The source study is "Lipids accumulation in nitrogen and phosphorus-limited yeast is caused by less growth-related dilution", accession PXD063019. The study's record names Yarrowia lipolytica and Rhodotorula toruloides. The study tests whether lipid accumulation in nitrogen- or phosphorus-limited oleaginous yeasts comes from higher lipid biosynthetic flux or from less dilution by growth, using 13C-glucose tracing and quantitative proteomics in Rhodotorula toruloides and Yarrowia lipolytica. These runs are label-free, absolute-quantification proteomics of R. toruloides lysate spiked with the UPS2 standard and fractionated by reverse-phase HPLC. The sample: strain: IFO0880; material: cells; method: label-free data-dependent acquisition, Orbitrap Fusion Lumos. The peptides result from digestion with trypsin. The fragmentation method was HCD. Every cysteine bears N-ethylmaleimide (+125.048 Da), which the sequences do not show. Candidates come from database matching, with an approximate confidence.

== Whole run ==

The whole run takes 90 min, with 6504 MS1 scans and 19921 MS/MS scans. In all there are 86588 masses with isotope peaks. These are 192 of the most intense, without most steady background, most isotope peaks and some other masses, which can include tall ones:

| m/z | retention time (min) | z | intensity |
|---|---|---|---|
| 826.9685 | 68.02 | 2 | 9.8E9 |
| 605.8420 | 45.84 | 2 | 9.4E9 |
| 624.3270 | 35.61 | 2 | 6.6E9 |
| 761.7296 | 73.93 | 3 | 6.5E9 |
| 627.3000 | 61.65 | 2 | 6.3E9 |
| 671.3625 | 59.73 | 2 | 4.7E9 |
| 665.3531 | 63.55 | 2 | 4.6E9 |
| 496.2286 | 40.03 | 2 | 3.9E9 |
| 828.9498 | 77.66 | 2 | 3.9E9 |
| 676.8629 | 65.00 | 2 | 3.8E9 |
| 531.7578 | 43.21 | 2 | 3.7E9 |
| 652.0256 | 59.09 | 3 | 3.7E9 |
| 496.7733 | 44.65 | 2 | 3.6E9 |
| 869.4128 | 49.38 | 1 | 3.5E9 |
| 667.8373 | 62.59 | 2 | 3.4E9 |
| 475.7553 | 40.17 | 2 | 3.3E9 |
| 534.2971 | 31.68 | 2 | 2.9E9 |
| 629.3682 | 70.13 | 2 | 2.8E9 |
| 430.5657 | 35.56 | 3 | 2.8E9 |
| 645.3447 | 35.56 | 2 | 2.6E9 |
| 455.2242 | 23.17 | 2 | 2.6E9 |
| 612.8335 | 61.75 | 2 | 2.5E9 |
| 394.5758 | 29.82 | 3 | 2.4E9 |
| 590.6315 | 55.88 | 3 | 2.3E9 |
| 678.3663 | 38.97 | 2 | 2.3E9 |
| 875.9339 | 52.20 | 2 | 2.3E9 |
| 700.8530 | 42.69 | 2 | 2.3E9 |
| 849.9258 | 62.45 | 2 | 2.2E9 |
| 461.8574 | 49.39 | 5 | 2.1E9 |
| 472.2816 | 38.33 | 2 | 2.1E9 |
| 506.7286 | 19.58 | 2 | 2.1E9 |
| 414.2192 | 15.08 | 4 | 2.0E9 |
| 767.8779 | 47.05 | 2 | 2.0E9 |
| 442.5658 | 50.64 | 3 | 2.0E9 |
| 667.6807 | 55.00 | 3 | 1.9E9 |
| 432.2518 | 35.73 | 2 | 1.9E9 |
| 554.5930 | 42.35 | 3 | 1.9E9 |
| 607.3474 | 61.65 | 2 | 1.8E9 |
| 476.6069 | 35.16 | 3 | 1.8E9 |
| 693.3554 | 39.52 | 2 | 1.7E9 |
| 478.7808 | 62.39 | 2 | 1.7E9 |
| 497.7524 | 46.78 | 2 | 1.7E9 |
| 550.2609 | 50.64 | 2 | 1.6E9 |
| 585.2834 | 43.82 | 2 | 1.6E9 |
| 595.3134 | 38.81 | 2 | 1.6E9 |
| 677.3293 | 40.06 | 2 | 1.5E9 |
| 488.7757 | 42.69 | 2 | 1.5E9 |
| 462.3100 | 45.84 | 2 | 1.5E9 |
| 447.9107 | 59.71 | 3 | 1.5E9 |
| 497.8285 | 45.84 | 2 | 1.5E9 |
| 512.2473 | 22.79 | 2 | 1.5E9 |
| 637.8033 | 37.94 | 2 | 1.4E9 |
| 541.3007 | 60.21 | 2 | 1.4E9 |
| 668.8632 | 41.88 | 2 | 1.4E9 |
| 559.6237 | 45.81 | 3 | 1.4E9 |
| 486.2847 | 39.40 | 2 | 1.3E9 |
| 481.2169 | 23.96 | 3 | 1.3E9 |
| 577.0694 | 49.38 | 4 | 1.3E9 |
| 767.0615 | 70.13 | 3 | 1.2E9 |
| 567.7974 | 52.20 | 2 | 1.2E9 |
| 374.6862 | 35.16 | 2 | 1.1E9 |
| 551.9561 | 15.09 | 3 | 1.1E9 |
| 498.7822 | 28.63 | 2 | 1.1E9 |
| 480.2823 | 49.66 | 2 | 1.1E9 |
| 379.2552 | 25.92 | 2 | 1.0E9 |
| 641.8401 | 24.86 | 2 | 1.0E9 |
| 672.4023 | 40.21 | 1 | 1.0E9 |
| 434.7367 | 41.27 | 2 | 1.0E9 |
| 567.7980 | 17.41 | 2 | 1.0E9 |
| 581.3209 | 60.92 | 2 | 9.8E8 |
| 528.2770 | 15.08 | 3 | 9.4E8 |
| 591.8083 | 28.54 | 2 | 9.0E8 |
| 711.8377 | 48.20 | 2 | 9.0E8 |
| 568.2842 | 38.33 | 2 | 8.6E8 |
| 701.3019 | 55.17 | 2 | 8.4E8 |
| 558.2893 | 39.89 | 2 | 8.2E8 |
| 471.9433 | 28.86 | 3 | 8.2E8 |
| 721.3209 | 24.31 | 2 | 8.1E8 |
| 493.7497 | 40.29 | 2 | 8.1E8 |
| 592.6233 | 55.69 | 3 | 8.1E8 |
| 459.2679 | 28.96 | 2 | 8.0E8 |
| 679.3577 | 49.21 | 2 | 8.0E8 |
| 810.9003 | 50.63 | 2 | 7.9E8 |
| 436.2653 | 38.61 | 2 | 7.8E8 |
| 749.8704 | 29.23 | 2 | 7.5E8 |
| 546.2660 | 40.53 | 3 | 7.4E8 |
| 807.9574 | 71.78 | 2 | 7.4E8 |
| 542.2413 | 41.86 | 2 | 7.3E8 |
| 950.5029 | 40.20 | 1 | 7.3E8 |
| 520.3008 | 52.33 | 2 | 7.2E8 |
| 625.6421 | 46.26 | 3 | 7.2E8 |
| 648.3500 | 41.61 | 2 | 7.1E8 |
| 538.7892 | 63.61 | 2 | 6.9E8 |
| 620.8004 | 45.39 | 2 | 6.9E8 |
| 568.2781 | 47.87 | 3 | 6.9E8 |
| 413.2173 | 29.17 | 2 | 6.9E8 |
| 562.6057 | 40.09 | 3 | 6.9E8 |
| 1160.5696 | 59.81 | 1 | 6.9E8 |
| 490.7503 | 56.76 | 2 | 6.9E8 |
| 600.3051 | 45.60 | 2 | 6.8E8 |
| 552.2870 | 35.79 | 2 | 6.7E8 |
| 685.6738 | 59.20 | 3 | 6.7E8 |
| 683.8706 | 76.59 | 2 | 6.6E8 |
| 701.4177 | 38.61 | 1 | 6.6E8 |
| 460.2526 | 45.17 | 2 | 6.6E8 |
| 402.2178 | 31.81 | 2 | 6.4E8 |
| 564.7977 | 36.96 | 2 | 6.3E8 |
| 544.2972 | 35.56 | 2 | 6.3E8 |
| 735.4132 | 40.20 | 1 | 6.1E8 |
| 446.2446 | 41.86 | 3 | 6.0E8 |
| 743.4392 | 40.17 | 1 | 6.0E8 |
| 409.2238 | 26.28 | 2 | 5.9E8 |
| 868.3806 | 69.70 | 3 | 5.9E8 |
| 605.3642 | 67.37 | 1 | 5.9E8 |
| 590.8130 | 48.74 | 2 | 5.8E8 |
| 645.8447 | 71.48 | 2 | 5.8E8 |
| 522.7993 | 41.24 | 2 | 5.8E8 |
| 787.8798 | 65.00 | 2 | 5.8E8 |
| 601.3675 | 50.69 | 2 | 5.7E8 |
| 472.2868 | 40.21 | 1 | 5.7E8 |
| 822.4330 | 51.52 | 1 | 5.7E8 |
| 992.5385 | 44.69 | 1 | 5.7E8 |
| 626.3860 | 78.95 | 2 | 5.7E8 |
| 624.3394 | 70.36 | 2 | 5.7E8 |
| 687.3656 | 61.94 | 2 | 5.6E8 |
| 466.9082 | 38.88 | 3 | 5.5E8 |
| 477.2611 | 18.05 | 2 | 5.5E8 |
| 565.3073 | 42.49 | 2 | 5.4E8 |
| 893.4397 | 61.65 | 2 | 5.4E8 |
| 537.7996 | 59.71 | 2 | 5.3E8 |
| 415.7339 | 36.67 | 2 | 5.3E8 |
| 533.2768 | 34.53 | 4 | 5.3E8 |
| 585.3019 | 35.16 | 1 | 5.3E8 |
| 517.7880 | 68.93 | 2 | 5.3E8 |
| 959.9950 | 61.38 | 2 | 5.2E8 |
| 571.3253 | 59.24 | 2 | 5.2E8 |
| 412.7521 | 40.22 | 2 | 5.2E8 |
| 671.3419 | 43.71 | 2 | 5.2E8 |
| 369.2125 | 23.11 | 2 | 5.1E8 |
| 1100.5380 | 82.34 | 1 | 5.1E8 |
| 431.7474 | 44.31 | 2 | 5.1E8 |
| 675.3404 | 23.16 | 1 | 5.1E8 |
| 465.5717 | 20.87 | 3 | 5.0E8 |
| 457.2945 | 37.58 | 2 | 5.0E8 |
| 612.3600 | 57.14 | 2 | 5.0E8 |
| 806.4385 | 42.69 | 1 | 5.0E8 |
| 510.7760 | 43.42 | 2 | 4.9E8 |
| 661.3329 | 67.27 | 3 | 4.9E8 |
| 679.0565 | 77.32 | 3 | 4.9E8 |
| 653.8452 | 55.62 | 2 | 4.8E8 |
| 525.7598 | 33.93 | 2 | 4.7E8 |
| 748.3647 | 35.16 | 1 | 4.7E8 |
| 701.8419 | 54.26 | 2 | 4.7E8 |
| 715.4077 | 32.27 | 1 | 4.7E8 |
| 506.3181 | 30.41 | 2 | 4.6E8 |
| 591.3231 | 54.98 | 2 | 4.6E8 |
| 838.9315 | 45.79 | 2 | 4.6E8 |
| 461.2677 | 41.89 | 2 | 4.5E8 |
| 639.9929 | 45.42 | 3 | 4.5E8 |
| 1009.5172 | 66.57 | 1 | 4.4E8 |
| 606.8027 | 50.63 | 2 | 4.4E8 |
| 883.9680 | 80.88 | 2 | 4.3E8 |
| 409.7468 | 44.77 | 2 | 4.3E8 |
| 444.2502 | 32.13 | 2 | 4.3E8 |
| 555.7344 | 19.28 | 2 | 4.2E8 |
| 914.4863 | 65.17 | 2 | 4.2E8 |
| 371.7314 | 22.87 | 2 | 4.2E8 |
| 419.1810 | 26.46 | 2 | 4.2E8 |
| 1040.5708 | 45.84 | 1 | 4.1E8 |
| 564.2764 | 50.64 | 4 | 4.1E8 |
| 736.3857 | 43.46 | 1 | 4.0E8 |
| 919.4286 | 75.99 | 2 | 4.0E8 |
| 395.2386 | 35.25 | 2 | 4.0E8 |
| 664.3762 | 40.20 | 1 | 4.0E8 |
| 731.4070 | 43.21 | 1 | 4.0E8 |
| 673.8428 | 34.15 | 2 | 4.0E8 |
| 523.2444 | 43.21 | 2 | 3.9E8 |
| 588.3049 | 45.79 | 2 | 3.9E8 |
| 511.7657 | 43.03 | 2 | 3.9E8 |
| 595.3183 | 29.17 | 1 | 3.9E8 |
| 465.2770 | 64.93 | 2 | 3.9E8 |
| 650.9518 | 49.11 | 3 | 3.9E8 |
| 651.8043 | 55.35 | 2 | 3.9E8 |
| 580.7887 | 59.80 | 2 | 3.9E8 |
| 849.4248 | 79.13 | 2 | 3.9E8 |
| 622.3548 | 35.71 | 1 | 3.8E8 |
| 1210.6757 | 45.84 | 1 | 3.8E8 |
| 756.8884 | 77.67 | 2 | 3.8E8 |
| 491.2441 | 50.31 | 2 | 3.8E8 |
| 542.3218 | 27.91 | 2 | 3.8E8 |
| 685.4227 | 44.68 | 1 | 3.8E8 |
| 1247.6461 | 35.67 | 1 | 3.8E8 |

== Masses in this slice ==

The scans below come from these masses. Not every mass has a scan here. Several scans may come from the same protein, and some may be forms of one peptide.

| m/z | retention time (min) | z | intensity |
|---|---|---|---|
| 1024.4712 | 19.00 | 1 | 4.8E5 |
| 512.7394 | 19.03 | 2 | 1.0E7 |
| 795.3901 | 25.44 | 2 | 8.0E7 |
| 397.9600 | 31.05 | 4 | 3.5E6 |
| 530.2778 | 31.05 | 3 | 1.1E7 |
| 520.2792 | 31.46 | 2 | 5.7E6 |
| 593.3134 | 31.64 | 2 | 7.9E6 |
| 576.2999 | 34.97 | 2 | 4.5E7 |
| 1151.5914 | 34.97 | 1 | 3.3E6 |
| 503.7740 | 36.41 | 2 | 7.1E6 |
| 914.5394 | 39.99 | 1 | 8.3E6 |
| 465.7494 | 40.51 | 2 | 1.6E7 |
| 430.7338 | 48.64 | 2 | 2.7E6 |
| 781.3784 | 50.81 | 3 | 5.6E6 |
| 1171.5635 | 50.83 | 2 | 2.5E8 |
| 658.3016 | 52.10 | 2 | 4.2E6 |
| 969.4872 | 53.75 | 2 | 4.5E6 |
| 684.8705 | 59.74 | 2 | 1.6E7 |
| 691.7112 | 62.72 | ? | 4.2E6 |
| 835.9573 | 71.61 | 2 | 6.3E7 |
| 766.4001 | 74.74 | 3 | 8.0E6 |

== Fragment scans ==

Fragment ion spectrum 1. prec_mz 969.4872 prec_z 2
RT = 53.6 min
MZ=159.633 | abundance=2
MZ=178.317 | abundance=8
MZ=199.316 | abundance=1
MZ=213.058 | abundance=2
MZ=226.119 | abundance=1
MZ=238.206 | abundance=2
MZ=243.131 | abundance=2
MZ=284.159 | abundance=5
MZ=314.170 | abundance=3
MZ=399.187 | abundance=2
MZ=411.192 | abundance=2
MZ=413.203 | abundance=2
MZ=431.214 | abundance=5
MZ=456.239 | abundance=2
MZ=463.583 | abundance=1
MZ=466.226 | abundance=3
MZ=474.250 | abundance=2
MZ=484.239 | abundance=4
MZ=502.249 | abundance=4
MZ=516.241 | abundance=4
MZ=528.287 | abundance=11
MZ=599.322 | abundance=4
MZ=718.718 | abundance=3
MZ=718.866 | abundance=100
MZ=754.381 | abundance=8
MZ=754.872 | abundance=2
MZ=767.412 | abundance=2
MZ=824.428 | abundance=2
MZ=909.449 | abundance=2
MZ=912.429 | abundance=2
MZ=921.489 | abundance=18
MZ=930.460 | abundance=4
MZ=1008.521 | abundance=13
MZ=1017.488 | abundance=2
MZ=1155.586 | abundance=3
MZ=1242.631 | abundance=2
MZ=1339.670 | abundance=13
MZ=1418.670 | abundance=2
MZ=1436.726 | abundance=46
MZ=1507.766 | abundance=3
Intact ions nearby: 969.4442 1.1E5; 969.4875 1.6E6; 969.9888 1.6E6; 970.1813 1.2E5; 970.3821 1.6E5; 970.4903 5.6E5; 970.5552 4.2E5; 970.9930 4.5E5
Ranked matches:
#1 STLEAPPSFSPGPAAPQQR	very strong
Source protein: FGENESH: predicted gene_8.469 protein (FGENESH: predicted gene_8.469, A0A0K3CIG6)
Annotated peaks: y4 = 528.287, y5 +A = 599.322, y7 +PA = 767.412, y8 +G = 824.428, y9 +P = 921.489, y10 +S = 1008.521, y11 +F = 1155.586, y12 +S = 1242.631, y14 +PP = 1436.726, y14++ = 718.866, y15++ +A = 754.381, b4 = 431.214, b5 +A = 502.249, b9 = 930.460, b10 +S = 1017.488, b14 = 1339.670, b16 +AP = 1507.766, b3-H2O = 284.159, b4-H2O = 413.203, b5-H2O = 484.239, b9-H2O = 912.429, internal-PQ = 226.119, internal-LE = 243.131, internal-LEA = 314.170, internal-PPSFS = 516.241

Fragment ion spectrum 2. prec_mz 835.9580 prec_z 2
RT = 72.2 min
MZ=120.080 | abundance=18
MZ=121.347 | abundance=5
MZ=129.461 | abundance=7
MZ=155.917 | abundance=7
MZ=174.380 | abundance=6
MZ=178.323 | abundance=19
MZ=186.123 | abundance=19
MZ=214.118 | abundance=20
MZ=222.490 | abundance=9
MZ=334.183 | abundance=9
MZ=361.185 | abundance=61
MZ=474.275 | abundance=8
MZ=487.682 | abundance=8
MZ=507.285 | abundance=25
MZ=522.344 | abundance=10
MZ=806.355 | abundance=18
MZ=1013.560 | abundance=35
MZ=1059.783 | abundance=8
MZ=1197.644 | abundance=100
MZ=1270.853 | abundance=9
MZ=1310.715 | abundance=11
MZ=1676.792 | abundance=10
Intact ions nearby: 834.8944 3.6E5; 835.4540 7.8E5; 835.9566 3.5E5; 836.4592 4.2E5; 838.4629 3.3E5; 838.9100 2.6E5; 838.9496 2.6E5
Ranked matches:
#1 NVFLPSPPSGVLQSTK	strong
Source protein: Uncharacterized protein (FGENESH: predicted gene_5.224, A0A0K3CD47)
Annotated peaks: y10 = 1013.560, y10++ = 507.285, y12 +PS = 1197.644, y13 +L = 1310.715, b2 +NV = 214.118, b3 +F = 361.185, b4 +L = 474.275, a2 = 186.123, immonium F = 120.080

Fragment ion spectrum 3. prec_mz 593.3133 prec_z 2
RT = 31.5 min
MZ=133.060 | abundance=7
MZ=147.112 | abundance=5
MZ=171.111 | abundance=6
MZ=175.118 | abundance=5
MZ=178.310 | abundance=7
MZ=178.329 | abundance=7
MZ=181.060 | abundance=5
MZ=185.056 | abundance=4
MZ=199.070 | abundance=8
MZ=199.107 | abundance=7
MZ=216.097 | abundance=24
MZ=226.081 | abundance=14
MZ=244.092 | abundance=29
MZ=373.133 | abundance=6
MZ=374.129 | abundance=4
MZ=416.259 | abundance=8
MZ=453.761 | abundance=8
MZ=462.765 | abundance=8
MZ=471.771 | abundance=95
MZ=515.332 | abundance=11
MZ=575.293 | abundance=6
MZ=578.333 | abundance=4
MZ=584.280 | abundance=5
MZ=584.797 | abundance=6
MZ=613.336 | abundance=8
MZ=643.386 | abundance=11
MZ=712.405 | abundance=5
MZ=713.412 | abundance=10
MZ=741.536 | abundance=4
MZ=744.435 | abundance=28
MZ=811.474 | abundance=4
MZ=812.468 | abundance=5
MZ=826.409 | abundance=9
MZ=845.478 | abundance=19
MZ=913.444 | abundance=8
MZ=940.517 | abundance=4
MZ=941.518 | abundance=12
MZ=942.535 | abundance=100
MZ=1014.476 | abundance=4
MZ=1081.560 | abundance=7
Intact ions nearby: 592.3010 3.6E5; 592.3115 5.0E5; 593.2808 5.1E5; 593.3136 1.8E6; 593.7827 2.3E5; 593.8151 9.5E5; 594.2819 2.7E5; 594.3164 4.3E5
Ranked matches:
#1 NEPTTQVQIR	very strong
Source protein: UBX domain-containing protein 1 (AAT19DRAFT_10963, A0A2S9ZYH1)
Annotated peaks: y1 +R = 175.118, y3 +QI = 416.259, y4 +V = 515.332, y5 +Q = 643.386, y6 +T = 744.435, y7 +T = 845.478, y8 +P = 942.535, y8++ = 471.771, b2 +NE = 244.092, y8-H2O++ = 462.765, b2-H2O = 226.081, a2 = 216.097, parent-NH3++ = 584.797, internal-PT-CO = 171.111, internal-PT = 199.107

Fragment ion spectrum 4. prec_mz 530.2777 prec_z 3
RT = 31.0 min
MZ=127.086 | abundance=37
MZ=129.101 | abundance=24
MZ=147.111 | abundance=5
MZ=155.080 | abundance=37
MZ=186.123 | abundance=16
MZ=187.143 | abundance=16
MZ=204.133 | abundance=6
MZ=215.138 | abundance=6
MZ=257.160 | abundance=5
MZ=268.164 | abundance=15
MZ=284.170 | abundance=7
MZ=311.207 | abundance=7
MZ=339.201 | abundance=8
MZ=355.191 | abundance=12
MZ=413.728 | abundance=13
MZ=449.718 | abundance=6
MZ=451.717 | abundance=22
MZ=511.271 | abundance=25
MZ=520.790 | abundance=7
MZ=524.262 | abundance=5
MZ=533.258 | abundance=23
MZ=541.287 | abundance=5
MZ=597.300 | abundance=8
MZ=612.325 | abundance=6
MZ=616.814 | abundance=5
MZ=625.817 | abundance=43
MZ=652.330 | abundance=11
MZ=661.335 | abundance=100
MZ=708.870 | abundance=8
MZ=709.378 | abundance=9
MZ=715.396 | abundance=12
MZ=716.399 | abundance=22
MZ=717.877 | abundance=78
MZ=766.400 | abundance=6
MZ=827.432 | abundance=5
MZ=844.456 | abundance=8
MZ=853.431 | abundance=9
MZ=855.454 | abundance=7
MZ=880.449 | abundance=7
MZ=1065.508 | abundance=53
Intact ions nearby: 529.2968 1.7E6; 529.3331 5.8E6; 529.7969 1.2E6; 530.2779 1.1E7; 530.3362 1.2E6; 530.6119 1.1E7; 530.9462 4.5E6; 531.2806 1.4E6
Ranked matches:
#1 GPLAGKPDSGPAAWHK	very strong
Source protein: BY PROTMAP: gi|342319412|gb|EGU11361.1| Glycosyltransferase family 69 protein [Rhodotorula glutinis ATCC 204091] (FGENESH: predicted gene_8.444, A0A0K3CIE2)
Annotated peaks: y1 +K = 147.111, y2 +H = 284.170, y4 +AW = 541.287, y5 +A = 612.325, y6 +P = 709.378, y6++ = 355.191, y7 +G = 766.400, y8 +S = 853.431, y10 +PD = 1065.508, y10++ = 533.258, y11++ +K = 597.300, y12++ +G = 625.817, y13++ +A = 661.335, y14++ +L = 717.877, y15+++ +P = 511.271, b2 +GP = 155.080, b3 +L = 268.164, b4 +A = 339.201, b10 = 880.449, y1-H2O = 129.101, y4-NH3 = 524.262, y12-H2O++ = 616.814, y13-H2O++ = 652.330, y14-H2O++ = 708.870, a2 = 127.086, a4 = 311.207, internal-GK = 186.123, internal-AGK = 257.160

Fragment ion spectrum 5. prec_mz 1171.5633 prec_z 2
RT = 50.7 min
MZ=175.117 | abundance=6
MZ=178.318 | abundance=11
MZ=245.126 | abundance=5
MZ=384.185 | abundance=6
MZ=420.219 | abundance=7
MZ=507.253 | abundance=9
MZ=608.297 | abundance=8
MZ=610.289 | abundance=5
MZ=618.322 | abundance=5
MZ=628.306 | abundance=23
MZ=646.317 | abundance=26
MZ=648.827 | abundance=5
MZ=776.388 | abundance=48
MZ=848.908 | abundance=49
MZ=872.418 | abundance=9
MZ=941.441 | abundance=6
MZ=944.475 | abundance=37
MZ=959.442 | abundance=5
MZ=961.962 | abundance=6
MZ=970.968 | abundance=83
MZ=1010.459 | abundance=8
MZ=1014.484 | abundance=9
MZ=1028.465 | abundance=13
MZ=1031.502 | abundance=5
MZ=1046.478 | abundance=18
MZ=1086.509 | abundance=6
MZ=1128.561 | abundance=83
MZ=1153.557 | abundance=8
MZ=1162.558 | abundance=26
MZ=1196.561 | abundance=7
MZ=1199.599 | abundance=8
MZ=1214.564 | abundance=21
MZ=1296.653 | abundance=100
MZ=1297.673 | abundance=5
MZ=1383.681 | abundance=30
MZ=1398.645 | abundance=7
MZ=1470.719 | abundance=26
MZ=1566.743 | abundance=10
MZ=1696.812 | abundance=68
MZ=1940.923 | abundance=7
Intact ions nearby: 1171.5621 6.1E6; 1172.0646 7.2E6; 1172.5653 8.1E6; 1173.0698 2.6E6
Ranked matches:
#1 LGSGSPFPESSPAPSPAPATSGSTR	very strong
Source protein: UBX domain-containing protein 1 (AAT19DRAFT_10963, A0A2S9ZYH1)
Annotated peaks: y1 +R = 175.117, y4 +GST = 420.219, y5 +S = 507.253, y6 +T = 608.297, y8 +PA = 776.388, y10 +PA = 944.475, y11 +S = 1031.502, y12 +P = 1128.561, y13 +A = 1199.599, y14 +P = 1296.653, y14++ = 648.827, y15 +S = 1383.681, y16 +S = 1470.719, y18 +PE = 1696.812, y18++ = 848.908, y20 +PF = 1940.923, y20++ = 970.968, y21++ +S = 1014.484, y23++ +SG = 1086.509, b7 = 646.317, b9 +PE = 872.418, b10 +S = 959.442, b11 +S = 1046.478, b13 +PA = 1214.564, b15 +PS = 1398.645, b17 +PA = 1566.743, y20-H2O++ = 961.962, b5-H2O = 384.185, b7-H2O = 628.306, b10-H2O = 941.441, b11-H2O = 1028.465, b13-H2O = 1196.561, a7 = 618.322, parent-H2O++ = 1162.558, internal-PF = 245.126

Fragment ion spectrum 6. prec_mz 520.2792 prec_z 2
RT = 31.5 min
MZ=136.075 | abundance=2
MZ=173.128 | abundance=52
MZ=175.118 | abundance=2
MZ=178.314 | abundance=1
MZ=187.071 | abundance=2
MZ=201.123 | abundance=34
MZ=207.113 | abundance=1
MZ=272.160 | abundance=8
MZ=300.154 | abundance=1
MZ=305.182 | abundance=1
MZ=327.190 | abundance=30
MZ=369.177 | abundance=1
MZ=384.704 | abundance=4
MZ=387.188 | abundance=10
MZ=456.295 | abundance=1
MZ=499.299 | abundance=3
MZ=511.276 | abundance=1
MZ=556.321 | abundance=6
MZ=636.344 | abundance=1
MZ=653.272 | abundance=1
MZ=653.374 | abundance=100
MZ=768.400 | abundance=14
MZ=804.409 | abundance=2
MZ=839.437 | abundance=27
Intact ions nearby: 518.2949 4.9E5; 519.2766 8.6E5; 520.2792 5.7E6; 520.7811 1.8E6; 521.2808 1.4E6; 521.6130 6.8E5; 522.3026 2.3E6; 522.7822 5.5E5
Ranked matches:
#1 SLADPGPQVR	very strong
Source protein: BRO domain-containing protein 1 (FGENESH: predicted gene_11.201, A0A0K3CJJ8)
Annotated peaks: y1 +R = 175.118, y4 +PQV = 499.299, y5 +G = 556.321, y6 +P = 653.374, y6++ = 327.190, y7 +D = 768.400, y7++ = 384.704, y8 +A = 839.437, b2 +SL = 201.123, b3 +A = 272.160, b4 +D = 387.188, y6-NH3 = 636.344, b4-H2O = 369.177, a2 = 173.128, parent-H2O++ = 511.276, internal-AD = 187.071, internal-LAD = 300.154

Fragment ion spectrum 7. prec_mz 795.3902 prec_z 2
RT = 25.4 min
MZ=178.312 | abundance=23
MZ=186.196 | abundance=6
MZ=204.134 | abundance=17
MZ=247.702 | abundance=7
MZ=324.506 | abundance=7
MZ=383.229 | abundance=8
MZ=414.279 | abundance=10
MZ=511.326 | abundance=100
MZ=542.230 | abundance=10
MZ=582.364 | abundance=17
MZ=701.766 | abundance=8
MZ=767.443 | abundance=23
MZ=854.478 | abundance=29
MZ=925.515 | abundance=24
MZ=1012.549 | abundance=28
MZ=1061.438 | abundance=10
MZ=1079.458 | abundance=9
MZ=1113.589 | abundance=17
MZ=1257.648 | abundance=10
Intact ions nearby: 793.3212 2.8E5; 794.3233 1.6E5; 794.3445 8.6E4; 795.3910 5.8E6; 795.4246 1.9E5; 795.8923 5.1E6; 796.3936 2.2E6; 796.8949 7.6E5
Ranked matches:
#1 SASSGSTSASGQAPPLGK	very strong
Source protein: BY PROTMAP: gi|472588103|gb|EMS25575.1| nucleolar protein Nop52 variant [Rhodosporidium toruloides NP11] gi|647403620|emb|CDR49718.1| RHTO0S30e00936g1_1 [Rhodosporidium toruloides] (FGENESH: predicted gene_8.3, A0A0K3CI43)
Annotated peaks: y2 +GK = 204.134, y4 +PL = 414.279, y5 +P = 511.326, y6 +A = 582.364, y8 +GQ = 767.443, y9 +S = 854.478, y10 +A = 925.515, y11 +S = 1012.549, y12 +T = 1113.589, y14 +GS = 1257.648, b13 = 1079.458, b13-H2O = 1061.438

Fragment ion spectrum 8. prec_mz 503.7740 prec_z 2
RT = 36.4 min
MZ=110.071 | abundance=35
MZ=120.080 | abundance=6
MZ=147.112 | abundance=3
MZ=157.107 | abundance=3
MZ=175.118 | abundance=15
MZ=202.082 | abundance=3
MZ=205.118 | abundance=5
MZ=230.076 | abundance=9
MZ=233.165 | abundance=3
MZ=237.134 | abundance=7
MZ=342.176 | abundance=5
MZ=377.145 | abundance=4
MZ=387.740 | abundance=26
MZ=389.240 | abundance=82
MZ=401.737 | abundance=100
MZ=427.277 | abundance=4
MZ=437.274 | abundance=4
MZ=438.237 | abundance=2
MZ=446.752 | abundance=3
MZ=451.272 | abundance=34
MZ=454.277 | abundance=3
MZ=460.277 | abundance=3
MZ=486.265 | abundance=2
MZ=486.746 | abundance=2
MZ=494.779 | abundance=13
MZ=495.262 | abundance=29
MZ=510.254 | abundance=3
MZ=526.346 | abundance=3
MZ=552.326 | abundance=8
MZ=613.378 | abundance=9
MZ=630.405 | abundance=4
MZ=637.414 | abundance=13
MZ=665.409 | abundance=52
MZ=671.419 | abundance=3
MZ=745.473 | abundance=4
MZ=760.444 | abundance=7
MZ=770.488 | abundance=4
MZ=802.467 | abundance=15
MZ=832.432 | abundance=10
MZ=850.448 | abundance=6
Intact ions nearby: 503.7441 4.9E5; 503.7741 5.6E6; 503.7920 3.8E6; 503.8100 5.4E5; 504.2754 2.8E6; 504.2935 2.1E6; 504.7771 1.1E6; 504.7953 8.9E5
Ranked matches:
#1 NDFSVLRR	moderate
Source protein: Vps5 C terminal like-domain containing protein (AAT19DRAFT_11517, A0A2S9ZX07), if the peptide is right
Annotated peaks: y1 +R = 175.118, y5 = 630.405, y6++ +F = 389.240, y7++ +D = 446.752, b2 +ND = 230.076, b3 +F = 377.145, b7 = 832.432, y1-H2O = 157.107, y3-NH3 = 427.277, y4-NH3 = 526.346, y5-NH3 = 613.378, y6-NH3 = 760.444, y7-NH3++ = 438.237, a2 = 202.082, parent-NH3++ = 495.262, immonium F = 120.080

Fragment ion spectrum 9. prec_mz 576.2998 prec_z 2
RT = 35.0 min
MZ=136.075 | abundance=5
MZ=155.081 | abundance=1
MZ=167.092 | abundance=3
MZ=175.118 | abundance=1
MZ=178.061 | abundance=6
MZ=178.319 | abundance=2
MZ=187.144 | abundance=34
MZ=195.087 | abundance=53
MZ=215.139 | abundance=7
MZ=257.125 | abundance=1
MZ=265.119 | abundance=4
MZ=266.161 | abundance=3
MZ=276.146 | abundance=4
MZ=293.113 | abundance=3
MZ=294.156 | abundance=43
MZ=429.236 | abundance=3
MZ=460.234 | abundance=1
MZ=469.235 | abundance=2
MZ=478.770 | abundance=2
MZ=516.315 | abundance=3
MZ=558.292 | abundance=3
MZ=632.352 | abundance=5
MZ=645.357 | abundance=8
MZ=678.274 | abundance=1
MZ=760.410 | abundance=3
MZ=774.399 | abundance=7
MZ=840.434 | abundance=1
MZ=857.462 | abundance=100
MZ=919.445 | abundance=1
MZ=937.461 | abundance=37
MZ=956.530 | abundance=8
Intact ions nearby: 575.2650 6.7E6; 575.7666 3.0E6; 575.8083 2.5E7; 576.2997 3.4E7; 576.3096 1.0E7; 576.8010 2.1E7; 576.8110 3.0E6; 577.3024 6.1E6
Ranked matches:
#1 TIYEEGAQIK	strong
Source protein: Cytoplasmic protein (AAT19DRAFT_16011, A0A2T0A5G9)
Annotated peaks: y5 = 516.315, y6 +E = 645.357, y7 +E = 774.399, y8 +Y = 937.461, y8++ = 469.235, b2 +TI = 215.139, y8-H2O = 919.445, y8-H2O++ = 460.234, a2 = 187.144, internal-GAQ = 257.125, immonium Y = 136.075
Looks chimeric with: GHVPGAPGGFVR (2+, m/z 575.81): y1 = 175.118, b2 = 195.087, b3 = 294.156, y6 = 632.352, y8 = 760.410, y9 = 857.462, y10 = 956.530

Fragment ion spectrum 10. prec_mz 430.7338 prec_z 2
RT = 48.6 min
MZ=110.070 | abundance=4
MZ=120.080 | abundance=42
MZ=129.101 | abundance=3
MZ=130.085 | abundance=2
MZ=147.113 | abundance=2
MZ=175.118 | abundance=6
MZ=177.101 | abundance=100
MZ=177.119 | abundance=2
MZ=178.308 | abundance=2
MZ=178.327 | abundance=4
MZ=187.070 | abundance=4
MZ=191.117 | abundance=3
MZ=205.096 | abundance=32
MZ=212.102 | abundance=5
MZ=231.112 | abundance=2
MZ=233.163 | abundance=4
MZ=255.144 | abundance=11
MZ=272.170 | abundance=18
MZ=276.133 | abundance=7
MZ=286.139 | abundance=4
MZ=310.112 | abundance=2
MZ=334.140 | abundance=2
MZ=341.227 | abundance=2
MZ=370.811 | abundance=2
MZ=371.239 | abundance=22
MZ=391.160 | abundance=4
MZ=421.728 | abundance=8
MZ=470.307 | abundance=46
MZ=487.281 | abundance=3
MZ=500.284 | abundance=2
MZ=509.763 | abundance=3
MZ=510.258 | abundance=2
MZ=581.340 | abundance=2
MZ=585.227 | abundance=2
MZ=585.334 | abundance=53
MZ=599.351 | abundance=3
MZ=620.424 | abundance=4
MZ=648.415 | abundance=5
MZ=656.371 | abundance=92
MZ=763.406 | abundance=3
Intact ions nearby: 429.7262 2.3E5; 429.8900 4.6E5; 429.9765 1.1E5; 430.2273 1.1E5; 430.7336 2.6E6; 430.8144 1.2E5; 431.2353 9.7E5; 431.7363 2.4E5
Ranked matches:
#1 GFADVVPR	very strong
Source protein: Proteophosphoglycan ppg4 (AAT19DRAFT_12011, A0A2T0AF23)
Annotated peaks: y1 +R = 175.118, y2 +P = 272.170, y3 +V = 371.239, y4 +V = 470.307, y5 +D = 585.334, y6 +A = 656.371, b2 +GF = 205.096, b3 +A = 276.133, b4 +D = 391.160, y2-NH3 = 255.144, a2 = 177.101, parent-H2O++ = 421.728, internal-AD = 187.070, internal-ADV = 286.139, internal-FAD = 334.140, immonium F = 120.080

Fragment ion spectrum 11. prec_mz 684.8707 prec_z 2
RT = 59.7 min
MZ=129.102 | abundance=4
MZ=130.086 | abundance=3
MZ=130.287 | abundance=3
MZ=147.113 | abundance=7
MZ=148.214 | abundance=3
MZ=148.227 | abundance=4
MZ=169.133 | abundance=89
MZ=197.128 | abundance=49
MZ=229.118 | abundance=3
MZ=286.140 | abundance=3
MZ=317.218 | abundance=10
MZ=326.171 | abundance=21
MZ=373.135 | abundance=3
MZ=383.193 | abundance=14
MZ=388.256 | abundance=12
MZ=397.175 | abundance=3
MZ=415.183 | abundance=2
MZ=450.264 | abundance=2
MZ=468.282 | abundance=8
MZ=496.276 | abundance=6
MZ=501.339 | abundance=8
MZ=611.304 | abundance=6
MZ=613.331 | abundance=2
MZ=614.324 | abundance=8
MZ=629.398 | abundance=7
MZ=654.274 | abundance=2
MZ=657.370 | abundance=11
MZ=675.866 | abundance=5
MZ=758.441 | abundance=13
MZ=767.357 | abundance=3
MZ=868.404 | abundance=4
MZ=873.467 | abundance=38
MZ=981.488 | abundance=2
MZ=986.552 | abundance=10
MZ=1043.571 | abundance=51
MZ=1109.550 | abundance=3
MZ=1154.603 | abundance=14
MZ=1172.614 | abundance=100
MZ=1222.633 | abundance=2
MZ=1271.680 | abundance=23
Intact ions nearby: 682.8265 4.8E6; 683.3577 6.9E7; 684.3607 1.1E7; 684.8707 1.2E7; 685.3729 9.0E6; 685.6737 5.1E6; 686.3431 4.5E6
Ranked matches:
#1 PVEGIDEQLAGLK	very strong
Source protein: Vps5 C terminal like-domain containing protein (AAT19DRAFT_11517, A0A2S9ZX07)
Annotated peaks: y1 +K = 147.113, y3 +GL = 317.218, y4 +A = 388.256, y5 +L = 501.339, y6 +Q = 629.398, y7 +E = 758.441, y8 +D = 873.467, y9 +I = 986.552, y10 +G = 1043.571, y11 +E = 1172.614, y12 +V = 1271.680, b2 +PV = 197.128, b3 +E = 326.171, b4 +G = 383.193, b5 +I = 496.276, b6 +D = 611.304, b8 +EQ = 868.404, b9 +L = 981.488, b11 +AG = 1109.550, b12 +L = 1222.633, y1-H2O = 129.102, y1-NH3 = 130.086, y11-H2O = 1154.603, a2 = 169.133, a5 = 468.282, parent-H2O++ = 675.866, internal-VE = 229.118, internal-VEG = 286.140, internal-DEQ = 373.135, internal-EGID = 415.183

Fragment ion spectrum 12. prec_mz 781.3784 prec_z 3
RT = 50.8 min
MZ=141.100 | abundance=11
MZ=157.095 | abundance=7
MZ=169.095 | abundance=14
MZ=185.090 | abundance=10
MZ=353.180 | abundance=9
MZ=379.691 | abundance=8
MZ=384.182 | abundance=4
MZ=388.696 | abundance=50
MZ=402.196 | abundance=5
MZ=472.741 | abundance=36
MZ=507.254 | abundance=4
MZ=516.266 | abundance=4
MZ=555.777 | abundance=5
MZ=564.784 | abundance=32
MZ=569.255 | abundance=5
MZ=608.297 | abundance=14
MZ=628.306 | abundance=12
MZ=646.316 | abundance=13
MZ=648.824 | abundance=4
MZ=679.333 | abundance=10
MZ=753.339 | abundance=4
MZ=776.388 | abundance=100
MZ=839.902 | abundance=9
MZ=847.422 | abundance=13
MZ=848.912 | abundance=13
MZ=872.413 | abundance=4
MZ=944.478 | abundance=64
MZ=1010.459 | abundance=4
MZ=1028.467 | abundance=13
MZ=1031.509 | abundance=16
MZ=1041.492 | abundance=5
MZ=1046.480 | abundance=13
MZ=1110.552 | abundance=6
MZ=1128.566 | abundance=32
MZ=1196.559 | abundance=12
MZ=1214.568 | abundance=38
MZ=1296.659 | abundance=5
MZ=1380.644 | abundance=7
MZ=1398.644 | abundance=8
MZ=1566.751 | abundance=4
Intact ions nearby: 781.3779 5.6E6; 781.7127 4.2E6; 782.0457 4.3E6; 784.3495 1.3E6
Same neutral mass as scan 5, in a different charge state and at about the same time. Shared peaks include that scan's y6, y8, y10, y11, y12, y14, y14++ and y18++.
Ranked matches:
#1 LGSGSPFPESSPAPSPAPATSGSTR	very strong
Source protein: UBX domain-containing protein 1 (AAT19DRAFT_10963, A0A2S9ZYH1)
Annotated peaks: y5 = 507.254, y6 +T = 608.297, y7 +A = 679.333, y8 +P = 776.388, y8++ = 388.696, y9 +A = 847.422, y10 +P = 944.478, y10++ = 472.741, y11 +S = 1031.509, y11++ = 516.266, y12 +P = 1128.566, y12++ = 564.784, y14 +PA = 1296.659, y14++ = 648.824, y18++ = 848.912, b5 = 402.196, b7 +PF = 646.316, b9 +PE = 872.413, b11 +SS = 1046.480, b13 +PA = 1214.568, b15 +PS = 1398.644, b17 +PA = 1566.751, y8-H2O++ = 379.691, y12-H2O = 1110.552, y12-H2O++ = 555.777, y18-H2O++ = 839.902, b5-H2O = 384.182, b7-H2O = 628.306, b11-H2O = 1028.467, b13-H2O = 1196.559, b15-H2O = 1380.644, internal-PA-CO = 141.100, internal-SP-CO = 157.095, internal-PA = 169.095, internal-SP = 185.090, internal-SPAP = 353.180, internal-PESSPA = 569.255

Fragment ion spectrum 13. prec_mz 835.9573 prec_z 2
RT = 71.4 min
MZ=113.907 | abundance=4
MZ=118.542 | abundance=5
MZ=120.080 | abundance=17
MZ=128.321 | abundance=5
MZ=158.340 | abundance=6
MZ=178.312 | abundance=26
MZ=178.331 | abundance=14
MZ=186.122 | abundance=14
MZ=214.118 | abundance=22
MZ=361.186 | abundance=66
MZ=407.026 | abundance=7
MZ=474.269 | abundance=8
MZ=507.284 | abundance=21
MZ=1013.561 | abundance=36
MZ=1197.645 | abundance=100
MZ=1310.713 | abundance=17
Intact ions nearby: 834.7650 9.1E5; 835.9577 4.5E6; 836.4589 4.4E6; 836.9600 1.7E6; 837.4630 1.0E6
The same precursor as scan 2. The peaks in common include scan 2's b2, b3, b4, y10, y10++, y12 and y13.
Ranked matches:
#1 NVFLPSPPSGVLQSTK	strong
Source protein: Uncharacterized protein (FGENESH: predicted gene_5.224, A0A0K3CD47)
Annotated peaks: y10 = 1013.561, y10++ = 507.284, y12 +PS = 1197.645, y13 +L = 1310.713, b2 +NV = 214.118, b3 +F = 361.186, b4 +L = 474.269, a2 = 186.122, immonium F = 120.080

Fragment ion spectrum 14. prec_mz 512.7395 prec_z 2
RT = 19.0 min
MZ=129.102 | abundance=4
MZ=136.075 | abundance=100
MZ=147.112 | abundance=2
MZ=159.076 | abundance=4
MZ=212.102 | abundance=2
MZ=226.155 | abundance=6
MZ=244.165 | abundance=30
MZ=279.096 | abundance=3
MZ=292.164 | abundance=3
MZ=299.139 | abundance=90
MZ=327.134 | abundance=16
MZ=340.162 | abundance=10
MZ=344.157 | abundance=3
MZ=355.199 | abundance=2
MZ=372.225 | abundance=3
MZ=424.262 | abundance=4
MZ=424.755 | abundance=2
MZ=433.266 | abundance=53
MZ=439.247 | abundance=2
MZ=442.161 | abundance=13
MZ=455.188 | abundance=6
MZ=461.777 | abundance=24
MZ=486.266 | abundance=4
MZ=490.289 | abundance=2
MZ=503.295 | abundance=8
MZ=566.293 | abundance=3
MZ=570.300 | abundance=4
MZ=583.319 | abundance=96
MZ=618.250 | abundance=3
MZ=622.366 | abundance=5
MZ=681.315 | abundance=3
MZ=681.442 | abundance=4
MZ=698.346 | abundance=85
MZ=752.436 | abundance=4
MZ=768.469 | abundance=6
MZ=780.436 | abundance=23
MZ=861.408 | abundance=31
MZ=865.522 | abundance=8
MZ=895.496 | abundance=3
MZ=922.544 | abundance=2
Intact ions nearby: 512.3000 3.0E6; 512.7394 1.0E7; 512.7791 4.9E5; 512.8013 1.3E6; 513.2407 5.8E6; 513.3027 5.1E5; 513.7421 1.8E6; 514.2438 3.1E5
Ranked matches:
#1 YYDPNQPK	very strong
Source protein: Copper radical oxidase (FGENESH: predicted gene_8.361, A0A0K3CJF1)
Annotated peaks: y1 +K = 147.112, y2 +P = 244.165, y3 +Q = 372.225, y4 +N = 486.266, y5 +P = 583.319, y5++ = 292.164, y6 +D = 698.346, y7 +Y = 861.408, b2 +YY = 327.134, b3 +D = 442.161, y1-H2O = 129.102, y2-H2O = 226.155, y3-NH3 = 355.199, y5-NH3 = 566.293, y6-NH3 = 681.315, a2 = 299.139, internal-PN = 212.102, internal-YD = 279.096, internal-PNQ = 340.162, internal-DPNQ = 455.188, immonium Y = 136.075
Looks chimeric with: TGPSARPLPK (2+, m/z 512.30): b2 = 159.076, b6 = 570.300, y6 = 681.442, y7 = 768.469, b8 = 780.436, y8 = 865.522, y9 = 922.544

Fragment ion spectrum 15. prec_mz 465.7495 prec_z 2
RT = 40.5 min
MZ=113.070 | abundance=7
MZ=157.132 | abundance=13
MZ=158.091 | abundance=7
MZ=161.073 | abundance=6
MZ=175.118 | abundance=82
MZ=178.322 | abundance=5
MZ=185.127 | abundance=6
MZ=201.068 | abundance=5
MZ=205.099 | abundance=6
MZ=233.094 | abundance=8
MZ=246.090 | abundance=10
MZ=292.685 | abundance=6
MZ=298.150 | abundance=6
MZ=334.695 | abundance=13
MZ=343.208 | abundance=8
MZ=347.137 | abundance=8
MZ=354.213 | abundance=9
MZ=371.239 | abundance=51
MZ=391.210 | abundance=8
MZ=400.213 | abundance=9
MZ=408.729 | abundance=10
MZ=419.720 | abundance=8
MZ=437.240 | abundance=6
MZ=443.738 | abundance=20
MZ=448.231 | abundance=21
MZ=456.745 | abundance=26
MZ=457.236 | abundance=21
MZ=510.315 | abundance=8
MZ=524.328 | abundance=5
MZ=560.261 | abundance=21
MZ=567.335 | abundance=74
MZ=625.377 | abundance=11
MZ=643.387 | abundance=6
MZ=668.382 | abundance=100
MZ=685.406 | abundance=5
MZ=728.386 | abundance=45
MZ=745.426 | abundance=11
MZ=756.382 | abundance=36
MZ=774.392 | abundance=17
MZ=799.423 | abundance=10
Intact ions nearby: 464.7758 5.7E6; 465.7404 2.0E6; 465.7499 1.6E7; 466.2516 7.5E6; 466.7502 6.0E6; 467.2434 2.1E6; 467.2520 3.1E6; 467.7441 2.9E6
Ranked matches:
#1 GGMTGRPVR	very strong
Source protein: Cytosol aminopeptidase family, catalytic domain-domain containing protein (AAT19DRAFT_12096, A0A2T0AFA6)
Annotated peaks: y1 +R = 175.118, y3 +PV = 371.239, y5++ +GR = 292.685, y6 +T = 685.406, y6++ = 343.208, y7++ +M = 408.729, y8++ +G = 437.240, b3 +GGM = 246.090, b4 +T = 347.137, b6 +GR = 560.261, b8 +PV = 756.382, y1-NH3 = 158.091, y3-NH3 = 354.213, y4-NH3 = 510.315, y5-NH3 = 567.335, y6-NH3 = 668.382, y6-NH3++ = 334.695, y7-NH3 = 799.423, y7-NH3++ = 400.213, a8 = 728.386, parent-H2O++ = 456.745, parent-NH3++ = 457.236, internal-MT-CO = 205.099, internal-MT = 233.094

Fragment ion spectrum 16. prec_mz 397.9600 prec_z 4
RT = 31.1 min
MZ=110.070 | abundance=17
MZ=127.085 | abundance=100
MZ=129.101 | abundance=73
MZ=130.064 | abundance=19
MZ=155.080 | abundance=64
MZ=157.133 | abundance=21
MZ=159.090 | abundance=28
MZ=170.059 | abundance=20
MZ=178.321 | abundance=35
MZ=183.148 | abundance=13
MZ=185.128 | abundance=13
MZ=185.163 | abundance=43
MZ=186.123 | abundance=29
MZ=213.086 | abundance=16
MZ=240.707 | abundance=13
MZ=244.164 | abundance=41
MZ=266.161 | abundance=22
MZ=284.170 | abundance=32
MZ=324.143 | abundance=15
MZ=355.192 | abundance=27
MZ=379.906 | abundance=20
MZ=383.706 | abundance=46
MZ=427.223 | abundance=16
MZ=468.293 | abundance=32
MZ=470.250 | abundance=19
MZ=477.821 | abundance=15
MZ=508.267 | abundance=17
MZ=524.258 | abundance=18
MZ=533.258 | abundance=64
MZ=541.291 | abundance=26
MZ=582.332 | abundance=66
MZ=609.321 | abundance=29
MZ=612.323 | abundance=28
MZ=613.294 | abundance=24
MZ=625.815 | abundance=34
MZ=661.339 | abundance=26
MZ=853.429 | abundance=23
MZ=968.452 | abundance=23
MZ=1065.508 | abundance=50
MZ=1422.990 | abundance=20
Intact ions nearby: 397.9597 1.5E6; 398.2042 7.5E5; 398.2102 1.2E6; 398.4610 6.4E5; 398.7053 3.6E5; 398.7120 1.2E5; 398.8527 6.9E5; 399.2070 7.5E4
Same neutral mass as scan 4, in a different charge state and at about the same time. Shared peaks include scan 4's y4, y5, y6++, y8, y10, y10++, y12++ and y13++.
Ranked matches:
#1 GPLAGKPDSGPAAWHK	very strong
Source protein: BY PROTMAP: gi|342319412|gb|EGU11361.1| Glycosyltransferase family 69 protein [Rhodotorula glutinis ATCC 204091] (FGENESH: predicted gene_8.444, A0A0K3CIE2)
Annotated peaks: y2 +HK = 284.170, y3 +W = 470.250, y4 +A = 541.291, y5 +A = 612.323, y6++ +P = 355.192, y7++ +G = 383.706, y8 +S = 853.429, y8++ = 427.223, y9 +D = 968.452, y10 +P = 1065.508, y10++ = 533.258, y12++ +GK = 625.815, y13++ +A = 661.339, b2 +GP = 155.080, y1-H2O = 129.101, y2-H2O = 266.161, y4-NH3 = 524.258, a2 = 127.085, internal-LA-CO = 157.133, internal-LA = 185.128, internal-GK = 186.123, internal-PD = 213.086, internal-WH = 324.143, immonium H = 110.070, immonium W = 159.090

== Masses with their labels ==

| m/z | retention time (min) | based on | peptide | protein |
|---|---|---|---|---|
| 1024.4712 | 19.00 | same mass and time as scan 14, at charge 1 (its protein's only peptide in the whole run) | YYDPNQPK | Copper radical oxidase (A0A0K3CJF1) (rests on one peptide) |
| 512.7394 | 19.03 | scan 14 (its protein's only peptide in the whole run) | YYDPNQPK | Copper radical oxidase (A0A0K3CJF1) (rests on one peptide) |
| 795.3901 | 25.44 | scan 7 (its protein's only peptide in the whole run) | SASSGSTSASGQAPPLGK | BY PROTMAP: gi|472588103|gb|EMS25575.1| nucleolar protein Nop52 variant [Rhodosporidium toruloides NP11] gi|647403620|emb|CDR49718.1| RHTO0S30e00936g1_1 [Rhodosporidium toruloides] (A0A0K3CI43) (rests on one peptide) |
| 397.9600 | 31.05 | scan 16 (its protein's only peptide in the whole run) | GPLAGKPDSGPAAWHK | BY PROTMAP: gi|342319412|gb|EGU11361.1| Glycosyltransferase family 69 protein [Rhodotorula glutinis ATCC 204091] (A0A0K3CIE2) (rests on one peptide) |
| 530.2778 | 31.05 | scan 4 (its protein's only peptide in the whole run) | GPLAGKPDSGPAAWHK | BY PROTMAP: gi|342319412|gb|EGU11361.1| Glycosyltransferase family 69 protein [Rhodotorula glutinis ATCC 204091] (A0A0K3CIE2) (rests on one peptide) |
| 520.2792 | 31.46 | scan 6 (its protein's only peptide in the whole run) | SLADPGPQVR | BRO domain-containing protein 1 (A0A0K3CJJ8) (rests on one peptide) |
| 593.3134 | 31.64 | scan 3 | NEPTTQVQIR | UBX domain-containing protein 1 (A0A2S9ZYH1) |
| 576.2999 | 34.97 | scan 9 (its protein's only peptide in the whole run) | TIYEEGAQIK | Cytoplasmic protein (A0A2T0A5G9) (rests on one peptide) |
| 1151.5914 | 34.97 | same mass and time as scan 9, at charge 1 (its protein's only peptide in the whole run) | TIYEEGAQIK | Cytoplasmic protein (A0A2T0A5G9) (rests on one peptide) |
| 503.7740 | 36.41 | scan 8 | NDFSVLRR (uncertain) | Vps5 C terminal like-domain containing protein (A0A2S9ZX07), if the peptide is right |
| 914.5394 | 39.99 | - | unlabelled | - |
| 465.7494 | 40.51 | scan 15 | GGMTGRPVR | Cytosol aminopeptidase family, catalytic domain-domain containing protein (A0A2T0AFA6) |
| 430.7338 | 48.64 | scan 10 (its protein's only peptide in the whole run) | GFADVVPR | Proteophosphoglycan ppg4 (A0A2T0AF23) (rests on one peptide) |
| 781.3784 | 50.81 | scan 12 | LGSGSPFPESSPAPSPAPATSGSTR | UBX domain-containing protein 1 (A0A2S9ZYH1) |
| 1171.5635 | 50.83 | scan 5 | LGSGSPFPESSPAPSPAPATSGSTR | UBX domain-containing protein 1 (A0A2S9ZYH1) |
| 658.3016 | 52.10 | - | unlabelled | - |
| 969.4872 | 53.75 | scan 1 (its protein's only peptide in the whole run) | STLEAPPSFSPGPAAPQQR | FGENESH: predicted gene_8.469 protein (A0A0K3CIG6) (rests on one peptide) |
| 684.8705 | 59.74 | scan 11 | PVEGIDEQLAGLK | Vps5 C terminal like-domain containing protein (A0A2S9ZX07) |
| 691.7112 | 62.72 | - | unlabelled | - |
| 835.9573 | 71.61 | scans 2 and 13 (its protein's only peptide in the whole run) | NVFLPSPPSGVLQSTK | Uncharacterized protein (A0A0K3CD47) (rests on one peptide) |
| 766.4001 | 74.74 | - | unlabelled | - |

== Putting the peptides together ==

- Scans 3, 5 and 12: 2 peptides of UBX domain-containing protein 1 (AAT19DRAFT_10963, A0A2S9ZYH1). These scans cover residues 333-357 and 384-393 of its 481 residues.